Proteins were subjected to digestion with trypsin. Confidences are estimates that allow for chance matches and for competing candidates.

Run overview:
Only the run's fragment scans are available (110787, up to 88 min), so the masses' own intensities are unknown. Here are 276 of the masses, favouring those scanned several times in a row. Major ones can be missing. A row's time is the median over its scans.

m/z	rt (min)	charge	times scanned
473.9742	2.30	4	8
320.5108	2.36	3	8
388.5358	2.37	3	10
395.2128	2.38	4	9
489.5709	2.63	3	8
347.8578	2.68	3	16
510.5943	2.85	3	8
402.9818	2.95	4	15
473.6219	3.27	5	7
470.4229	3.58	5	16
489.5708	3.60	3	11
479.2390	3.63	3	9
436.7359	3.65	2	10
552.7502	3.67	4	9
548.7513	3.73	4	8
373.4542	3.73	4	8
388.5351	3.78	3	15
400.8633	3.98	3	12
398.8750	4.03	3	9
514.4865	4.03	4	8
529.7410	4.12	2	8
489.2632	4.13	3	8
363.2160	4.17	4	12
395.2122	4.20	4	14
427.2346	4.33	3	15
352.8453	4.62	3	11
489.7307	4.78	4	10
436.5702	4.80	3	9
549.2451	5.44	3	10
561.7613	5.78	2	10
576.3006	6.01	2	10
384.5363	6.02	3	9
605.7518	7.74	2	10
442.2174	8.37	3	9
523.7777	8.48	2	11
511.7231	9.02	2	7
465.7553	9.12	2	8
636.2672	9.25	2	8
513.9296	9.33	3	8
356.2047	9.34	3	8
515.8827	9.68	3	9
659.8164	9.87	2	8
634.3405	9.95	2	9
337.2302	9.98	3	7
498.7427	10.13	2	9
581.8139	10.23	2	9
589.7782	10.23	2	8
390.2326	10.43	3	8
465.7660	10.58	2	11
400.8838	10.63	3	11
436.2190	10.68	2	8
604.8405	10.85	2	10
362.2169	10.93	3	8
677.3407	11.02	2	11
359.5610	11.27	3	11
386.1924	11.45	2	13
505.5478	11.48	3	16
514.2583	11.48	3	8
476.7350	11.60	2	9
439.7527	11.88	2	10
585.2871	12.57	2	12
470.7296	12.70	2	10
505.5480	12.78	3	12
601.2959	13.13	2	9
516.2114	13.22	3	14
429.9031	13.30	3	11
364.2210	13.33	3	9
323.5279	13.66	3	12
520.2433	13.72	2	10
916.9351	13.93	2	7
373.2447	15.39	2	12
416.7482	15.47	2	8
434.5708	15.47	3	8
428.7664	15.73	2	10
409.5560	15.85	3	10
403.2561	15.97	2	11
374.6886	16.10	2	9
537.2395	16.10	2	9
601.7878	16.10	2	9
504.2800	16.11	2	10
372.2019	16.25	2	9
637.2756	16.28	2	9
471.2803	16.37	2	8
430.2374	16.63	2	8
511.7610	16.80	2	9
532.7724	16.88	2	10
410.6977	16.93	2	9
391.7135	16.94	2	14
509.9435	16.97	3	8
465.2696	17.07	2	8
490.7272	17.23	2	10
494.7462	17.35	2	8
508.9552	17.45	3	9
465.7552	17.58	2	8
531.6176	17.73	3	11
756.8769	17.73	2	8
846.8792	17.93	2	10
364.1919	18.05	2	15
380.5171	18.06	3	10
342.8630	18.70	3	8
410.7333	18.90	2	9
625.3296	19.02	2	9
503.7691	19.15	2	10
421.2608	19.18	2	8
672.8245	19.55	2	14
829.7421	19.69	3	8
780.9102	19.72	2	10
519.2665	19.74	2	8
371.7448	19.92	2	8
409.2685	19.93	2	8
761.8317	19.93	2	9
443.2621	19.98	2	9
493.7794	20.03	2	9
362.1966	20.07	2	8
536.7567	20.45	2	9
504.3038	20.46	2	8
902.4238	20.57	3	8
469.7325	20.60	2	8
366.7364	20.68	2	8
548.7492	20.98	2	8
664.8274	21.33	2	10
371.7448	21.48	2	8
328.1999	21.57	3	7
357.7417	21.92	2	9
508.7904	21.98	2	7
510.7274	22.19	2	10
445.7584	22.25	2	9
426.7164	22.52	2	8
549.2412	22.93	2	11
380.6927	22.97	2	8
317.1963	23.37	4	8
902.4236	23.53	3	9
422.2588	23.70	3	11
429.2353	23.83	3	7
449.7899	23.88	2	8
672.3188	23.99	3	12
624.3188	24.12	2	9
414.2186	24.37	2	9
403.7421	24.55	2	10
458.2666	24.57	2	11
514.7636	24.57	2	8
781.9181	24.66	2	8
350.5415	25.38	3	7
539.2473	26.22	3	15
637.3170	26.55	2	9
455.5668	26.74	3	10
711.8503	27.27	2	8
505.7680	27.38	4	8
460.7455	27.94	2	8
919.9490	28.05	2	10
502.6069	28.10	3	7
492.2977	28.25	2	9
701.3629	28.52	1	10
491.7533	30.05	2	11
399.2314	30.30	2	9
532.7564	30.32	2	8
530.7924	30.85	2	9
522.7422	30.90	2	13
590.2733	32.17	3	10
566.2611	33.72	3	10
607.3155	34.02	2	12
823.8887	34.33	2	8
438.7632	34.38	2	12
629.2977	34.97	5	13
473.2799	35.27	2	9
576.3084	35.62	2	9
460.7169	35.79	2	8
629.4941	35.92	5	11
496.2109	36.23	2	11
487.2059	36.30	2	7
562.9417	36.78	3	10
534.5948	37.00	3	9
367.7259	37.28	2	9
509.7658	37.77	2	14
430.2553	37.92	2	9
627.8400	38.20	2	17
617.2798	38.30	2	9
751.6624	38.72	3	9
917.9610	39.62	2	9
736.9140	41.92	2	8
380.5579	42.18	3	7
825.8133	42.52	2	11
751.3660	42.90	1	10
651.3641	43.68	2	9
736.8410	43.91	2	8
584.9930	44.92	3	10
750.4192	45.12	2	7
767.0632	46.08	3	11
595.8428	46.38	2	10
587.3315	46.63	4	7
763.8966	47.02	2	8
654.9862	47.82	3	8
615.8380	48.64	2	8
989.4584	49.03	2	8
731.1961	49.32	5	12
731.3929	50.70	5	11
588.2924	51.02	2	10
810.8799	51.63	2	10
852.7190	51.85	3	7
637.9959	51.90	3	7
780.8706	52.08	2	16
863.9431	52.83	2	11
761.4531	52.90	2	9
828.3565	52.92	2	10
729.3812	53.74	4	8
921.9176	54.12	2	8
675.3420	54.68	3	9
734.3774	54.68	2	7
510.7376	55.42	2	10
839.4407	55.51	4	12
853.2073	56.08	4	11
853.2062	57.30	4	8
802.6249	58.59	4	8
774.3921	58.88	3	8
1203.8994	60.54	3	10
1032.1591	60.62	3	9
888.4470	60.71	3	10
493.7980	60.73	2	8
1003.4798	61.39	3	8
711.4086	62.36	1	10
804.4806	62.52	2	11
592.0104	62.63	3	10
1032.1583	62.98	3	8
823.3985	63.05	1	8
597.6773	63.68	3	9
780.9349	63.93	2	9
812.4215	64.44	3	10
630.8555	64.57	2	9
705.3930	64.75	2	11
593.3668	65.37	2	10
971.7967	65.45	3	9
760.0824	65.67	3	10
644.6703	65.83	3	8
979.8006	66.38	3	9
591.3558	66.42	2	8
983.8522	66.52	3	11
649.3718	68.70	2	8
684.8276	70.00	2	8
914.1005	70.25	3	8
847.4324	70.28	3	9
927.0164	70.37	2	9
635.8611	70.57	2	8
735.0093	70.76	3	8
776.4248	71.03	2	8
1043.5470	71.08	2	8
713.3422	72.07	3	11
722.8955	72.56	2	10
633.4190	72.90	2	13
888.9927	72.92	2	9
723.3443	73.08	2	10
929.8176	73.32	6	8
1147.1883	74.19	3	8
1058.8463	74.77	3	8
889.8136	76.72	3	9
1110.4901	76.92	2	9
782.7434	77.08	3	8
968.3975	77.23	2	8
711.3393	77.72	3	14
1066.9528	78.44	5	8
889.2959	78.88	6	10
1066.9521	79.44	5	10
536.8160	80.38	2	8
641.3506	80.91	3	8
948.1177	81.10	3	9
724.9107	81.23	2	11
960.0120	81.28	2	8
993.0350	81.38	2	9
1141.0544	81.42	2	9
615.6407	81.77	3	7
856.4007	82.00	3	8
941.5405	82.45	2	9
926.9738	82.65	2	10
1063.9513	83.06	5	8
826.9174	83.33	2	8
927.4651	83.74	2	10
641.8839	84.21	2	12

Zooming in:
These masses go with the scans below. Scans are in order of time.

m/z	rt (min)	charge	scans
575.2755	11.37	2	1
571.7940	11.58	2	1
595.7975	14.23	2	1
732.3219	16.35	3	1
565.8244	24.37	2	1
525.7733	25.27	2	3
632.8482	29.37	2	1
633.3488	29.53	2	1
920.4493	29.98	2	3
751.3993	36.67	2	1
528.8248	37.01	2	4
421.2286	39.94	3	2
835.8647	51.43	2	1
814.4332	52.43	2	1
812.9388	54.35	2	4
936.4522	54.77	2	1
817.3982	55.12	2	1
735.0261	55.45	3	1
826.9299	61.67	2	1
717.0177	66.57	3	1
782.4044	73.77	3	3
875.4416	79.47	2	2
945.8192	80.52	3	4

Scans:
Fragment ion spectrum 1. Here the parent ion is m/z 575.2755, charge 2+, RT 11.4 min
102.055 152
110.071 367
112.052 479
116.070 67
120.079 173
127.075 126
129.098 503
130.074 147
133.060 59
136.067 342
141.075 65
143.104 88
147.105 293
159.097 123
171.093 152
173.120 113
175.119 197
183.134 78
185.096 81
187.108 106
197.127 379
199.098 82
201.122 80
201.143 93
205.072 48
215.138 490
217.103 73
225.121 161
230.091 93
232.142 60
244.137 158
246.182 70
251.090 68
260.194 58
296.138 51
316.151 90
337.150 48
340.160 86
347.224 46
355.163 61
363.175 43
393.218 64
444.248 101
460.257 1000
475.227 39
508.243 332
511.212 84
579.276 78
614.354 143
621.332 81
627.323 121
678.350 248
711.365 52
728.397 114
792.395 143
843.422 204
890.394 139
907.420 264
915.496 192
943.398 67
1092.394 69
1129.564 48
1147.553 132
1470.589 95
Peak labels: 246.182 is y2 | 393.218 is y3 | 508.243 is y4 | 621.332 is y5 | 678.350 is y6 | 792.395 is y7 | 907.420 is y8 | 444.248 is y4-64 | 614.354 is y6-64 | 728.397 is y7-64 | 843.422 is y8-64 | 890.394 is y8-17 | 225.121 is b2-18 | 511.212 is b5-18 | 102.055 is a1 | 215.138 is a2 | 475.227 is internal IDM(ox)V
ID: ELDNGIDM(ox)VK
ID confidence: 99%

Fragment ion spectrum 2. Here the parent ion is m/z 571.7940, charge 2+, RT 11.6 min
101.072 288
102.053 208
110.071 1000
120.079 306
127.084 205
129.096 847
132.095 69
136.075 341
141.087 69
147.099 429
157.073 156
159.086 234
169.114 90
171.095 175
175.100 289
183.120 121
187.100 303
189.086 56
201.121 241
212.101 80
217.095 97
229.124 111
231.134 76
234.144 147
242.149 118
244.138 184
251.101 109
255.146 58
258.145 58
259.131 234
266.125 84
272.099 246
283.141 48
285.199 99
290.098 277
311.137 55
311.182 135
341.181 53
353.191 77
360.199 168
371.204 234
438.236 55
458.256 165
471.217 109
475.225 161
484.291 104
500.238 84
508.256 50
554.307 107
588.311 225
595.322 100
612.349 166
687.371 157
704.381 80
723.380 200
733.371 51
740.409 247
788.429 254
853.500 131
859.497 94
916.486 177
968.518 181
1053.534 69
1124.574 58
Peak labels: 234.144 is y2 | 371.204 is y3 | 484.291 is y4 | 612.349 is y5 | 740.409 is y6 | 853.500 is y7 | 968.518 is y8 | 290.098 is b3 | 353.191 is y3-18 | 595.322 is y5-17 | 723.380 is y6-17 | 101.072 is imm. Q | 110.071 is imm. H
ID: SSDLQQIHSK
ID confidence: 99%

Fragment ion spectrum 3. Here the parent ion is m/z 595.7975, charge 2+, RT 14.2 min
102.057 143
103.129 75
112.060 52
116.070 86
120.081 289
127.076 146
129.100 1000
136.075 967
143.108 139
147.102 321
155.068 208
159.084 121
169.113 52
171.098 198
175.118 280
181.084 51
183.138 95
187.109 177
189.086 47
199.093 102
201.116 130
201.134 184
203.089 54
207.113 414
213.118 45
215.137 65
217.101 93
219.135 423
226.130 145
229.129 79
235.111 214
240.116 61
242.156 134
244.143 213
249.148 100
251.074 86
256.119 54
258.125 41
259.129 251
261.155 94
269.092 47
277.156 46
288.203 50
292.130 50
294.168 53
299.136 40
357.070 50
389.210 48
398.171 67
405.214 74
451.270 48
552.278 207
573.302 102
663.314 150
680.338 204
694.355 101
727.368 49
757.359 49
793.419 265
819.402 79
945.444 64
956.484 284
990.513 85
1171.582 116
Peak labels: 261.155 is y2 | 389.210 is y3 | 552.278 is y4 | 680.338 is y5 | 793.419 is y6 | 956.484 is y7 | 235.111 is b2 | 398.171 is b3 | 663.314 is y5-17 | 217.101 is b2-18 | 207.113 is a2 | 405.214 is internal YLQ | 136.075 is imm. Y
ID: AYYLQYQNK
ID confidence: 99%

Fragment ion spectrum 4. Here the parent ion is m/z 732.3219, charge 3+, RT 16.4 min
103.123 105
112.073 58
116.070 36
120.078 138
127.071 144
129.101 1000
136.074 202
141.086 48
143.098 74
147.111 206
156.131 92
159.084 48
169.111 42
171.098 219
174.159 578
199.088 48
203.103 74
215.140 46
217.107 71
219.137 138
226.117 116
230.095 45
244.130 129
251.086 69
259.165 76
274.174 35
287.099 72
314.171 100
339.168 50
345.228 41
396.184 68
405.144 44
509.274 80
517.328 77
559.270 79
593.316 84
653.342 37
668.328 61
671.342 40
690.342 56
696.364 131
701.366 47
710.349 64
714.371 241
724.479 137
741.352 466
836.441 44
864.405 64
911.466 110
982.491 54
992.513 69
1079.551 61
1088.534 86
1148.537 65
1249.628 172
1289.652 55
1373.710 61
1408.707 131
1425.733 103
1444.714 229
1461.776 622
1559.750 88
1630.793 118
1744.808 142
Peak labels: 147.111 is y1 | 593.316 is y4 | 836.441 is y6 | 1088.534 is y8 | 1444.714 is y11 | 1559.750 is y12 | 1630.793 is y13 | 1744.808 is y14 | 287.099 is b3 | 864.405 is y14-17^2 | 136.074 is imm. Y
ID: GNDYNADDLQHDDKPWYK as its M+1 isotope
ID confidence: 80%
Competing matches: other - 20%

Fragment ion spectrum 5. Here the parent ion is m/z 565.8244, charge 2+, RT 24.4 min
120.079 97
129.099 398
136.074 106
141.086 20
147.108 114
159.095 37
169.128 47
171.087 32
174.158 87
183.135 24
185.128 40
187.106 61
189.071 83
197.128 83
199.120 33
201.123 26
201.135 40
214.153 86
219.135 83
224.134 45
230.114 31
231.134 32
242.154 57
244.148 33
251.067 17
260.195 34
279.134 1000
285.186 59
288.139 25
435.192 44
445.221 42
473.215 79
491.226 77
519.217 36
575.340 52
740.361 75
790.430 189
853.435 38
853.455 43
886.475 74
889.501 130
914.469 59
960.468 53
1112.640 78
Peak labels: 260.195 is y2 | 575.340 is y5 | 790.430 is y7 | 889.501 is y8 | 242.154 is b2 | 740.361 is b7-18 | 853.435 is b8-18 | 214.153 is a2
ID: QLVSQSDILK
ID confidence: 90%

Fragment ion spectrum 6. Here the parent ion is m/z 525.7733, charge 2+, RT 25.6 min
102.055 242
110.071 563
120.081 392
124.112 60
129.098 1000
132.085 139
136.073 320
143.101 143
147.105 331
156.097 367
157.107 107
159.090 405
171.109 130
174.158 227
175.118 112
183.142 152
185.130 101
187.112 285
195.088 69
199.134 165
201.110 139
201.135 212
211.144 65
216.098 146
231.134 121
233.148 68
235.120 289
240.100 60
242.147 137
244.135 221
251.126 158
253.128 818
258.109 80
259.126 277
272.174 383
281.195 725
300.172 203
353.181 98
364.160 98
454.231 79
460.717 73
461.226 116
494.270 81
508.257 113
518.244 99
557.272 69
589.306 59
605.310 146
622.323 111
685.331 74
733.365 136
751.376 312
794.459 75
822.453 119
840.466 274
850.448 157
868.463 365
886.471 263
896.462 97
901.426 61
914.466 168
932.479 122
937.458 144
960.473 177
Peak labels: 253.128 is y2 | 494.270 is y4 | 622.323 is y5 | 751.376 is y6 | 937.458 is y7 | 300.172 is b2 | 557.272 is b4 | 235.120 is y2-18 | 364.160 is y3-17 | 605.310 is y5-17 | 733.365 is y6-18 | 460.717 is y7-17^2 | 272.174 is a2 | 102.055 is imm. E | 110.071 is imm. H | 159.090 is imm. W
ID: IWEQLQPH
ID confidence: 99%

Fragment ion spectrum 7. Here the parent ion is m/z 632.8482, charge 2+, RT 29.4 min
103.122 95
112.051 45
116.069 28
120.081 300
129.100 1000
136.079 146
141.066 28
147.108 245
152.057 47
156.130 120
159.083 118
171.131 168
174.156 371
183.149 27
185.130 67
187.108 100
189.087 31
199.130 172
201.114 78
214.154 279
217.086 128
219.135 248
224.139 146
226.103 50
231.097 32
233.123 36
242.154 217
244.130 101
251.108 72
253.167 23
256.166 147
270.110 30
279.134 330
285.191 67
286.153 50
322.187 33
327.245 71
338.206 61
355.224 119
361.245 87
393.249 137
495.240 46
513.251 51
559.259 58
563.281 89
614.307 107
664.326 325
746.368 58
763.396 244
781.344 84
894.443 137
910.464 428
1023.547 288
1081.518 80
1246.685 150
Peak labels: 563.281 is y5 | 664.326 is y6 | 763.396 is y7 | 910.464 is y8 | 1023.547 is y9 | 746.368 is y7-17 | 224.139 is b2-18 | 338.206 is b3-17 | 214.154 is a2 | 120.081 is imm. F
ID: QLIFVTNNSTK
ID confidence: 80%
Competing matches: QLLFVTNNSTK - 15%
I/L variants: identical fragment masses.

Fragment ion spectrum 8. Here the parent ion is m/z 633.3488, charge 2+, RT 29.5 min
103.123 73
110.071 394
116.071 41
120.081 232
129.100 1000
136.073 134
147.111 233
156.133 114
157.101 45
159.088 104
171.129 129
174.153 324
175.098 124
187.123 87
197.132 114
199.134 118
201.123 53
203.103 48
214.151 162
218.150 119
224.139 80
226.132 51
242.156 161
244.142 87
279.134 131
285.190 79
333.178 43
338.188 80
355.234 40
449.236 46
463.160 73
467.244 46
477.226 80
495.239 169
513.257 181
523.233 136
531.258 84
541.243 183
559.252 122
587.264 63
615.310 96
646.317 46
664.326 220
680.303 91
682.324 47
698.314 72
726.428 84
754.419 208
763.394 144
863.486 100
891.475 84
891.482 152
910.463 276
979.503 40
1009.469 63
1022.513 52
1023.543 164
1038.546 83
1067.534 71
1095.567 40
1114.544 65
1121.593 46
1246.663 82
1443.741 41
Peak labels: 147.111 is y1 | 449.236 is y4 | 664.326 is y6 | 763.394 is y7 | 910.463 is y8 | 1023.543 is y9 | 355.234 is b3 | 646.317 is y6-18 | 224.139 is b2-18 | 120.081 is imm. F
ID: QLIFVTNNSTK as its M+1 isotope
ID confidence: 80%
Competing matches: QLLFVTNNSTK as its M+1 isotope - 15%
I/L variants: identical fragment masses.

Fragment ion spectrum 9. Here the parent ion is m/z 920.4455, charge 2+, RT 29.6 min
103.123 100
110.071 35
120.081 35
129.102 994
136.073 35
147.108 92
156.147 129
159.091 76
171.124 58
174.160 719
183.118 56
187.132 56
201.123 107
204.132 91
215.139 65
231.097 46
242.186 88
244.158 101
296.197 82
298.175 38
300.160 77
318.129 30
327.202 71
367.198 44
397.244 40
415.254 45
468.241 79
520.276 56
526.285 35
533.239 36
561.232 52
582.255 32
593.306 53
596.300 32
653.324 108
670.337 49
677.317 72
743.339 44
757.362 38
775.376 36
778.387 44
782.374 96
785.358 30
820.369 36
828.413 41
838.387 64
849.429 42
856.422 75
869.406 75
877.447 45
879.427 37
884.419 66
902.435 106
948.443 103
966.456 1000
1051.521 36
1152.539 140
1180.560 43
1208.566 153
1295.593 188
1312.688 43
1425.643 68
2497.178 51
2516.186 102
Peak labels: 204.132 is y2 | 367.198 is y3 | 468.241 is y4 | 596.300 is y5 | 653.324 is y6 | 782.374 is y7 | 869.406 is y8 | 966.456 is y9 | 1152.539 is y10 | 1425.643 is y13 | 820.369 is y15^2 | 201.123 is b2 | 415.254 is b4 | 129.102 is y1-18 | 948.443 is y9-18 | 296.197 is b3-18 | 397.244 is b4-18 | 526.285 is b5-18 | 670.337 is b7-18 | 856.422 is b8-18 | 318.129 is internal TES | 136.073 is imm. Y | 159.091 is imm. W
ID: VTITESGWPSQ(deam)GQTYGK
ID confidence: 98%

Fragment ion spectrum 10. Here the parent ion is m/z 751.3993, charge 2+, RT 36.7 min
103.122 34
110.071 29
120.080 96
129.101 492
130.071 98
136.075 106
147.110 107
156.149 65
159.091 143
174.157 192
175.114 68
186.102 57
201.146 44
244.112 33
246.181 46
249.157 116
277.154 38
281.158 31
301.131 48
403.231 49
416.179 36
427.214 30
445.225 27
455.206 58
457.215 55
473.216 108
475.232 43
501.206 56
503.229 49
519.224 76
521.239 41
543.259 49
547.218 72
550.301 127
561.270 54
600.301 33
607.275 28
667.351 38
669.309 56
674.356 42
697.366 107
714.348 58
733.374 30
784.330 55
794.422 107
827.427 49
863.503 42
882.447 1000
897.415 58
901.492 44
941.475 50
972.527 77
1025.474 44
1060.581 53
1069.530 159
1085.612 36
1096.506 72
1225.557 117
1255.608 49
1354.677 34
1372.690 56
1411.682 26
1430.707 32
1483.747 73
Peak labels: 246.181 is y2 | 674.356 is y5 | 901.492 is y7 | 972.527 is y8 | 1085.612 is y9 | 1372.690 is y12 | 416.179 is b4 | 600.301 is b6 | 714.348 is b7 | 827.427 is b8 | 941.475 is b9 | 1069.530 is b10 | 1255.608 is b11 | 1354.677 is b12 | 129.101 is y1-18 | 159.091 is imm. W
ID: KGDDLANINQWVK as its M+1 isotope
ID confidence: 99%

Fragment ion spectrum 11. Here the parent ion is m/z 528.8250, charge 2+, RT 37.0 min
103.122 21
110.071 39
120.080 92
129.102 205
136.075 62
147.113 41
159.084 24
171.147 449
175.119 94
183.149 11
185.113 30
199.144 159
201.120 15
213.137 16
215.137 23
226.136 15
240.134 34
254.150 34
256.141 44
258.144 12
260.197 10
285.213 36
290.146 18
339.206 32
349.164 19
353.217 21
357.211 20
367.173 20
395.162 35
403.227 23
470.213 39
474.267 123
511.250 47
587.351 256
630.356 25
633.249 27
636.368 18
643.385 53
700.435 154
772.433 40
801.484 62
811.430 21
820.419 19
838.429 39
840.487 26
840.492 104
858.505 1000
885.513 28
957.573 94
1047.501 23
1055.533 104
Peak labels: 175.119 is y1 | 290.146 is y2 | 403.227 is y3 | 474.267 is y4 | 587.351 is y5 | 700.435 is y6 | 801.484 is y7 | 858.505 is y8 | 957.573 is y9 | 199.144 is b2 | 357.211 is b4 | 840.492 is y8-18 | 339.206 is b4-18 | 171.147 is a2 | 215.137 is internal TI | 240.134 is internal VGT-18 | 258.144 is internal VGT
ID: VVGTIIALDR
ID confidence: 99%

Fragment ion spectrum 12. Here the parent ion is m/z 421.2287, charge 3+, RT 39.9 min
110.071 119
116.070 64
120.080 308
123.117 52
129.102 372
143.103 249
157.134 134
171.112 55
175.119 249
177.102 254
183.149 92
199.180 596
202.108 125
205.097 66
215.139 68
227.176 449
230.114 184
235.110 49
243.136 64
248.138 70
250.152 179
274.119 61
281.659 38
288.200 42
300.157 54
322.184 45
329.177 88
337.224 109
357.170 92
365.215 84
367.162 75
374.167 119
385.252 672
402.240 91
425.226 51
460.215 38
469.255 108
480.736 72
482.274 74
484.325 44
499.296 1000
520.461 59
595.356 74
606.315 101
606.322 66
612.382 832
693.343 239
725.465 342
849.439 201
Peak labels: 175.119 is y1 | 322.184 is y2 | 469.255 is y3 | 606.315 is y4 | 693.343 is y5 | 849.439 is y7 | 425.226 is y7^2 | 171.112 is b2 | 480.736 is y8-18^2 | 110.071 is imm. H | 120.080 is imm. F
ID: VALEGVSHFFR
ID confidence: 99%

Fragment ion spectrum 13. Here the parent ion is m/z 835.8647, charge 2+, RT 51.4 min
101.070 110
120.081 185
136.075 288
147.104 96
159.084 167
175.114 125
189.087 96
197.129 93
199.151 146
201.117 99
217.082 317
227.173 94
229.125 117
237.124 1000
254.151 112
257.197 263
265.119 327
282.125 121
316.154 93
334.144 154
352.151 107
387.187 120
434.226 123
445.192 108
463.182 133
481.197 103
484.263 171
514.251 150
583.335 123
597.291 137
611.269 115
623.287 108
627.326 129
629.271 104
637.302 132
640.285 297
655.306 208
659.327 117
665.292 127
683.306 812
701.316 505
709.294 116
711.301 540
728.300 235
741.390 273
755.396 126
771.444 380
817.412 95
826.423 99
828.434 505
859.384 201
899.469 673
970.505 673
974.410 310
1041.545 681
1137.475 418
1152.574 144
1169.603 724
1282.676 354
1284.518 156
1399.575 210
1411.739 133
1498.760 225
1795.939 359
Peak labels: 434.226 is y4 | 597.291 is y5 | 859.384 is y7 | 974.410 is y8 | 1137.475 is y9 | 1399.575 is y11 | 387.187 is b4 | 316.154 is y3-17 | 254.151 is b3-18 | 120.081 is imm. F | 136.075 is imm. Y
ID: ASLDFYDFDYTGEK
ID confidence: 99%

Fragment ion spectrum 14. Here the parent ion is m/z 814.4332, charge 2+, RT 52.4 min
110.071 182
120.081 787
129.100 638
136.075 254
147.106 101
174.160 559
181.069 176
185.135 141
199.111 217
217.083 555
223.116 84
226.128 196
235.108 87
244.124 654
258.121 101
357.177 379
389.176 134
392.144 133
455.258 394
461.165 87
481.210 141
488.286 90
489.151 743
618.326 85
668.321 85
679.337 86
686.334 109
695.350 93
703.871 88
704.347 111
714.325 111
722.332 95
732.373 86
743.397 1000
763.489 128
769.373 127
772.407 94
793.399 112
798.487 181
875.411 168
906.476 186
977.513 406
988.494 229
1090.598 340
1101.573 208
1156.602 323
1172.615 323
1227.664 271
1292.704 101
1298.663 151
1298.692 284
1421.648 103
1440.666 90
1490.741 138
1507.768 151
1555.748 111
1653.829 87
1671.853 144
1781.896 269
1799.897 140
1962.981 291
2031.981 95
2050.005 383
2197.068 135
Peak labels: 488.286 is y4 | 875.411 is y7 | 988.494 is y8 | 1101.573 is y9 | 1172.615 is y10 | 357.177 is b3 | 129.100 is y1-18
ID: NELVALLEEENVQK
ID confidence: 90%

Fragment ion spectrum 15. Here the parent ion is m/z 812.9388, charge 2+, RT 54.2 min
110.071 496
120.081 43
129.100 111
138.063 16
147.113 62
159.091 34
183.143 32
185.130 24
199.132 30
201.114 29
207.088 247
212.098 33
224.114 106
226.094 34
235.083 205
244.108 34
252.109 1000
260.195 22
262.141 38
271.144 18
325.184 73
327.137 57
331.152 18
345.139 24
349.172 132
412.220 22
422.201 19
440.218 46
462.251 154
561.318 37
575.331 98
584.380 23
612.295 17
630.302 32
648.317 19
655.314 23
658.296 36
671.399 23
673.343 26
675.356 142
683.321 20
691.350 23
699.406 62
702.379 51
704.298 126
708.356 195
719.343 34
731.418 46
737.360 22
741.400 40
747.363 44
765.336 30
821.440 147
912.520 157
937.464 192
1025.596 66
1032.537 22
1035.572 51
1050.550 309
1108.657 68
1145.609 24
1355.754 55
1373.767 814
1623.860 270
Peak labels: 147.113 is y1 | 262.141 is y2 | 349.172 is y3 | 561.318 is y5 | 937.464 is y8 | 1050.550 is y9 | 1373.767 is y12 | 252.109 is b2 | 462.251 is b4 | 575.331 is b5 | 1032.537 is y9-18 | 1355.754 is y12-18 | 235.083 is b2-17 | 331.152 is b3-18 | 1145.609 is b10-18 | 224.114 is a2 | 584.380 is internal PLILF | 699.406 is internal PLILFD | 110.071 is imm. H | 120.081 is imm. F
ID: HNPLILFDNVISDK
ID confidence: 99%

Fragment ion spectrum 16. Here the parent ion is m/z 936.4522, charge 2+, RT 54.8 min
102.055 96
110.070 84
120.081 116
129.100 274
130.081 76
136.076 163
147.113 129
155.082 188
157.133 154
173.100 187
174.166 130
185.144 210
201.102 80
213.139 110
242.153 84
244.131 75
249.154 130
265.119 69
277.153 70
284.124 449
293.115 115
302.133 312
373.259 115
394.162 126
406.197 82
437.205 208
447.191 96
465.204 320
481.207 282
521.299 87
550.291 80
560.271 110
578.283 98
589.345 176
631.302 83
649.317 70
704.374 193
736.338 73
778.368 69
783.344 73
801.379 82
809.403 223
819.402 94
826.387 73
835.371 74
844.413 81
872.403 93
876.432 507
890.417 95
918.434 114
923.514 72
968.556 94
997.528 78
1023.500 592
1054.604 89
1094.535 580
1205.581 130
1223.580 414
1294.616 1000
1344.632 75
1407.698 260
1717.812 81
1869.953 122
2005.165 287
Peak labels: 147.113 is y1 | 704.374 is y6 | 819.402 is y7 | 876.432 is y8 | 1023.500 is y9 | 1094.535 is y10 | 1223.580 is y11 | 1294.616 is y12 | 1407.698 is y13 | 302.133 is b3 | 465.204 is b4 | 578.283 is b5 | 649.317 is b6 | 778.368 is b7 | 1205.581 is y11-18 | 155.082 is b2-18 | 284.124 is b3-18 | 447.191 is b4-18 | 560.271 is b5-18 | 631.302 is b6-18 | 437.205 is a4 | 550.291 is a5 | 265.119 is internal EY-28 | 277.153 is internal YI | 293.115 is internal EY | 394.162 is internal TEY | 406.197 is internal EYI | 102.055 is imm. E | 120.081 is imm. F | 136.076 is imm. Y
ID: ATEYIAEAFGDDSELLK
ID confidence: 99%

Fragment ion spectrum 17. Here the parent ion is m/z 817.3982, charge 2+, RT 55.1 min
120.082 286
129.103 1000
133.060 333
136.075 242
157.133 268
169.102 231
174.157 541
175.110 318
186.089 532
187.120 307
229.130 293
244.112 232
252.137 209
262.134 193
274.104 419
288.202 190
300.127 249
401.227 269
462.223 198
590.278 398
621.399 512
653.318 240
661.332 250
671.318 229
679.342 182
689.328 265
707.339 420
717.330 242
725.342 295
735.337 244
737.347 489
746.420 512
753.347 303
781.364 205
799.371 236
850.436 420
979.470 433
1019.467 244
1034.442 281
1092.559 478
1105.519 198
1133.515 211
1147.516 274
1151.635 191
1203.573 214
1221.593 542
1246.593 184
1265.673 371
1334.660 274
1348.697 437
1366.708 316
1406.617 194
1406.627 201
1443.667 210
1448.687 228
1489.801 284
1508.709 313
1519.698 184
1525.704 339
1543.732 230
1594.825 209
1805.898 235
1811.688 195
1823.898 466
Peak labels: 462.223 is y4 | 590.278 is y6 | 737.347 is y7 | 850.436 is y8 | 979.470 is y9 | 1092.559 is y10 | 1221.593 is y11 | 1334.660 is y12 | 186.089 is b2 | 300.127 is b3 | 129.103 is y1-18 | 1203.573 is y11-18 | 120.082 is imm. F
ID: NANLELELFGAAEDK
ID confidence: 90%

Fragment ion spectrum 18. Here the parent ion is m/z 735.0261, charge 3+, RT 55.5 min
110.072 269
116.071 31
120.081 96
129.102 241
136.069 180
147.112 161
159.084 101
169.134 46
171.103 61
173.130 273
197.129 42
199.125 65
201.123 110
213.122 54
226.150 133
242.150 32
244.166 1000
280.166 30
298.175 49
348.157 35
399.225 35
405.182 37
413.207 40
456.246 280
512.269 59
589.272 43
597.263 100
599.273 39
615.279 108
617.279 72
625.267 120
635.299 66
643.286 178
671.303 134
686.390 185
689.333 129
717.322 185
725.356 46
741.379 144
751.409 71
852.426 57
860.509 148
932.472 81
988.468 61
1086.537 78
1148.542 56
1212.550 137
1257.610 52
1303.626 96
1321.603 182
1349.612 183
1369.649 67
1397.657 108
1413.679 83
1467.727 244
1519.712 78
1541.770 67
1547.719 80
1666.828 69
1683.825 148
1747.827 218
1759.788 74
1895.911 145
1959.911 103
Peak labels: 147.112 is y1 | 244.166 is y2 | 456.246 is y4 | 741.379 is y7 | 1541.770 is y14 | 201.123 is b2 | 348.157 is b3 | 405.182 is b4 | 1212.550 is b11 | 1349.612 is b12 | 1519.712 is b14 | 1747.827 is b16 | 1959.911 is b18 | 129.102 is y1-18 | 1148.542 is b11-64 | 1683.825 is b16-64 | 1895.911 is b18-64 | 173.130 is a2 | 1321.603 is a12 | 399.225 is internal LGLD | 110.072 is imm. H
ID: SIM(ox)GWAHDIANHLGLDPDPK
ID confidence: 99%

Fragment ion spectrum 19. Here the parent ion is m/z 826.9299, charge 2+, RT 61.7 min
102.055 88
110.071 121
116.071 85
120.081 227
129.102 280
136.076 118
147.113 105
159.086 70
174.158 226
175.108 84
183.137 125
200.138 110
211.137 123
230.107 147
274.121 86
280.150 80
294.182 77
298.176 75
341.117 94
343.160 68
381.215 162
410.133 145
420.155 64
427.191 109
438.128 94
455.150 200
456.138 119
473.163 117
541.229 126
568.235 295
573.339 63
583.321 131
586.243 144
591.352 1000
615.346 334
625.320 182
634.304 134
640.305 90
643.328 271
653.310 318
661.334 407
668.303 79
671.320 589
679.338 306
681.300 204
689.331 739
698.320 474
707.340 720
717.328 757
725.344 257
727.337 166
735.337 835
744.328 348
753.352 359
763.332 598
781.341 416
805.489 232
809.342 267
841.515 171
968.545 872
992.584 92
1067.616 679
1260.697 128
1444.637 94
Peak labels: 147.113 is y1 | 294.182 is y2 | 381.215 is y3 | 591.352 is y5 | 805.489 is y7 | 968.545 is y8 | 1067.616 is y9 | 473.163 is b4 | 586.243 is b5 | 129.102 is y1-18 | 573.339 is y5-18 | 455.150 is b4-18 | 456.138 is b4-17 | 568.235 is b5-18 | 102.055 is a1 | 298.176 is internal PLS | 120.081 is imm. F | 136.076 is imm. Y
ID: EDNNLVYTLPLSFK
ID confidence: 99%

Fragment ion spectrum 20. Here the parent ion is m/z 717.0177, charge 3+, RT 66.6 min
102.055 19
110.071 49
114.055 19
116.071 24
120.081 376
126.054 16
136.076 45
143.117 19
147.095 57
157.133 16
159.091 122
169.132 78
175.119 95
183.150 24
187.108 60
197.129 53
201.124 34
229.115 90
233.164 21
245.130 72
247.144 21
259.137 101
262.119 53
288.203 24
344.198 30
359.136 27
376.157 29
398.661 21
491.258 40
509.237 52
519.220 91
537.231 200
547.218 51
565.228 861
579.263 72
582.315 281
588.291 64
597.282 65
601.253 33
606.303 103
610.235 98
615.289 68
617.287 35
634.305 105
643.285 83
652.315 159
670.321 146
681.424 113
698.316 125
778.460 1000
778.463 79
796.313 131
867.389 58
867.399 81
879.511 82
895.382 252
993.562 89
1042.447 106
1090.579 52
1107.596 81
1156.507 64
Peak labels: 175.119 is y1 | 288.203 is y2 | 778.460 is y6 | 879.511 is y7 | 993.562 is y8 | 1107.596 is y9 | 610.235 is b5 | 796.313 is b6 | 398.661 is b6^2 | 895.382 is b7 | 1042.447 is b8 | 1156.507 is b9 | 1090.579 is y9-17 | 867.389 is a7 | 169.132 is internal PV-28 | 197.129 is internal PV | 247.144 is internal VF | 262.119 is internal FN | 344.198 is internal PVF | 110.071 is imm. H | 120.081 is imm. F | 159.091 is imm. W
ID: WGNHDWVFNNTPVFFIR
ID confidence: 98%

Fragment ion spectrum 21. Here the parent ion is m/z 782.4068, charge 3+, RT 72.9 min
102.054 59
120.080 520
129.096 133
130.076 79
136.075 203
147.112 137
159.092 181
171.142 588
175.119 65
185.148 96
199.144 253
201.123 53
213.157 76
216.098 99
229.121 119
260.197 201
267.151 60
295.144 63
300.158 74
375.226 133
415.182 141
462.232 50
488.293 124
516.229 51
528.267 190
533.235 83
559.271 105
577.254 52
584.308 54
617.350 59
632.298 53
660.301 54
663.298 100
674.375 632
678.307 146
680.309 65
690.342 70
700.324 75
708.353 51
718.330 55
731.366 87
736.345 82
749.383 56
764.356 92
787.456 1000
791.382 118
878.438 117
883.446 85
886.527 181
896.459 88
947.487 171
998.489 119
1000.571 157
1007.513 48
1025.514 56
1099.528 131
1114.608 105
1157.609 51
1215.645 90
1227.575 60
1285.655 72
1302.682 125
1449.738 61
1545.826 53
Peak labels: 147.112 is y1 | 260.197 is y2 | 375.226 is y3 | 617.350 is y5 | 674.375 is y6 | 787.456 is y7 | 886.527 is y8 | 1000.571 is y9 | 1114.608 is y10 | 1215.645 is y11 | 1302.682 is y12 | 1449.738 is y13 | 199.144 is b2 | 749.383 is b7 | 896.459 is b8 | 1285.655 is y12-17 | 584.308 is b6-18 | 731.366 is b7-18 | 878.438 is b8-18 | 1025.514 is b9-18 | 216.098 is internal TN | 267.151 is internal FF-28 | 295.144 is internal FF | 415.182 is internal GEID | 102.054 is imm. E | 120.080 is imm. F
ID: VVSTNTFFFSTNNVIGEIDIK
ID confidence: 99%

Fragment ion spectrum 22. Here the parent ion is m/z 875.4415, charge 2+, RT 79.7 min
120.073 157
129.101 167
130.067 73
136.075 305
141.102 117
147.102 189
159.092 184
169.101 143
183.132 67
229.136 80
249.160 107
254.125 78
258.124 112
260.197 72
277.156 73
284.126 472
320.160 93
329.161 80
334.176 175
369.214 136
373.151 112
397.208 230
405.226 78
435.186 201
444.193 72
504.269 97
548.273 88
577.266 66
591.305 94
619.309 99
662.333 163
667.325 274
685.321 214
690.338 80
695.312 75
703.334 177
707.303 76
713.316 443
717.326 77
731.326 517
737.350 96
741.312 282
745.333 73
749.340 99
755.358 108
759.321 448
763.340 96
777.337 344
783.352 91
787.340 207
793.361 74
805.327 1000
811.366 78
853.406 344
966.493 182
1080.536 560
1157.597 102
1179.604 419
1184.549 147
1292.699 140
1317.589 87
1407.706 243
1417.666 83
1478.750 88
Peak labels: 260.197 is y2 | 504.269 is y4 | 667.325 is y5 | 853.406 is y6 | 966.493 is y7 | 1080.536 is y8 | 1179.604 is y9 | 1292.699 is y10 | 1407.706 is y11 | 1478.750 is y12 | 129.101 is y1-18 | 284.126 is internal PAD | 397.208 is internal PADL | 136.075 is imm. Y | 159.092 is imm. W
ID: SSPADLVNLWYDEIK
ID confidence: 99%

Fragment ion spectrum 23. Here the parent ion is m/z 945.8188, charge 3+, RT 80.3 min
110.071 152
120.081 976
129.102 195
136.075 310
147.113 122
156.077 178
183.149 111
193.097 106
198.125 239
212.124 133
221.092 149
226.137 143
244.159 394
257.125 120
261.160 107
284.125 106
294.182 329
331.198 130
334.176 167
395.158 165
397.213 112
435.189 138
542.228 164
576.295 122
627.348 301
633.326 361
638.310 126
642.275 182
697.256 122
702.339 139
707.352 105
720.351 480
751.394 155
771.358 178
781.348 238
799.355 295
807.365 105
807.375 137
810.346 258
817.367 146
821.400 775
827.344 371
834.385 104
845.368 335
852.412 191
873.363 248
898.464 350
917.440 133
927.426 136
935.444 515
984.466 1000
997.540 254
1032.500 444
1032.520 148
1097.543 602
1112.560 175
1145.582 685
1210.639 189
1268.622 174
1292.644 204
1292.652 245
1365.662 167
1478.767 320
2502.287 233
Peak labels: 147.113 is y1 | 331.198 is y3 | 576.295 is y6 | 633.326 is y7 | 720.351 is y8 | 821.400 is y9 | 984.466 is y10 | 1097.543 is y11 | 1210.639 is y12 | 2502.287 is y24 | 221.092 is b2 | 334.176 is b3 | 627.348 is b6 | 1268.622 is b12 | 1365.662 is b13 | 1478.767 is b14 | 129.102 is y1-18 | 702.339 is y8-18 | 1145.582 is y22-18^2 | 193.097 is a2 | 261.160 is internal LF | 294.182 is internal PPV | 642.275 is internal PVNSED | 120.081 is imm. F | 136.075 is imm. Y
ID: GYLPPVPVNSEDPLFLLYTSGSTGSPK
ID confidence: 99%

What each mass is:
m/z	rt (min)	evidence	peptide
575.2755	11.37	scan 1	ELDNGIDM(ox)VK
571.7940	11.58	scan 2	SSDLQQIHSK
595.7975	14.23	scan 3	AYYLQYQNK
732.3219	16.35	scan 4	GNDYNADDLQHDDKPWYK as its M+1 isotope (uncertain)
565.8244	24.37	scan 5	QLVSQSDILK
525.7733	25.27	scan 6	IWEQLQPH
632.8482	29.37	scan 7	QLIFVTNNSTK (I or L uncertain)
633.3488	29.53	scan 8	QLIFVTNNSTK as its M+1 isotope (I or L uncertain)
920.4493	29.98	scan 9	VTITESGWPSQ(deam)GQTYGK
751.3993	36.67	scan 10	KGDDLANINQWVK as its M+1 isotope
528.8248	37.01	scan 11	VVGTIIALDR
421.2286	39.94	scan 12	VALEGVSHFFR
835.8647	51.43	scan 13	ASLDFYDFDYTGEK
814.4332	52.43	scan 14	NELVALLEEENVQK
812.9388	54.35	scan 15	HNPLILFDNVISDK
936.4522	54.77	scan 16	ATEYIAEAFGDDSELLK
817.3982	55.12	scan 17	NANLELELFGAAEDK
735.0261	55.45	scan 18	SIM(ox)GWAHDIANHLGLDPDPK
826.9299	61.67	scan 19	EDNNLVYTLPLSFK
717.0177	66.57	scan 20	WGNHDWVFNNTPVFFIR
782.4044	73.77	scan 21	VVSTNTFFFSTNNVIGEIDIK
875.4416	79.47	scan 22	SSPADLVNLWYDEIK
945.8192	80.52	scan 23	GYLPPVPVNSEDPLFLLYTSGSTGSPK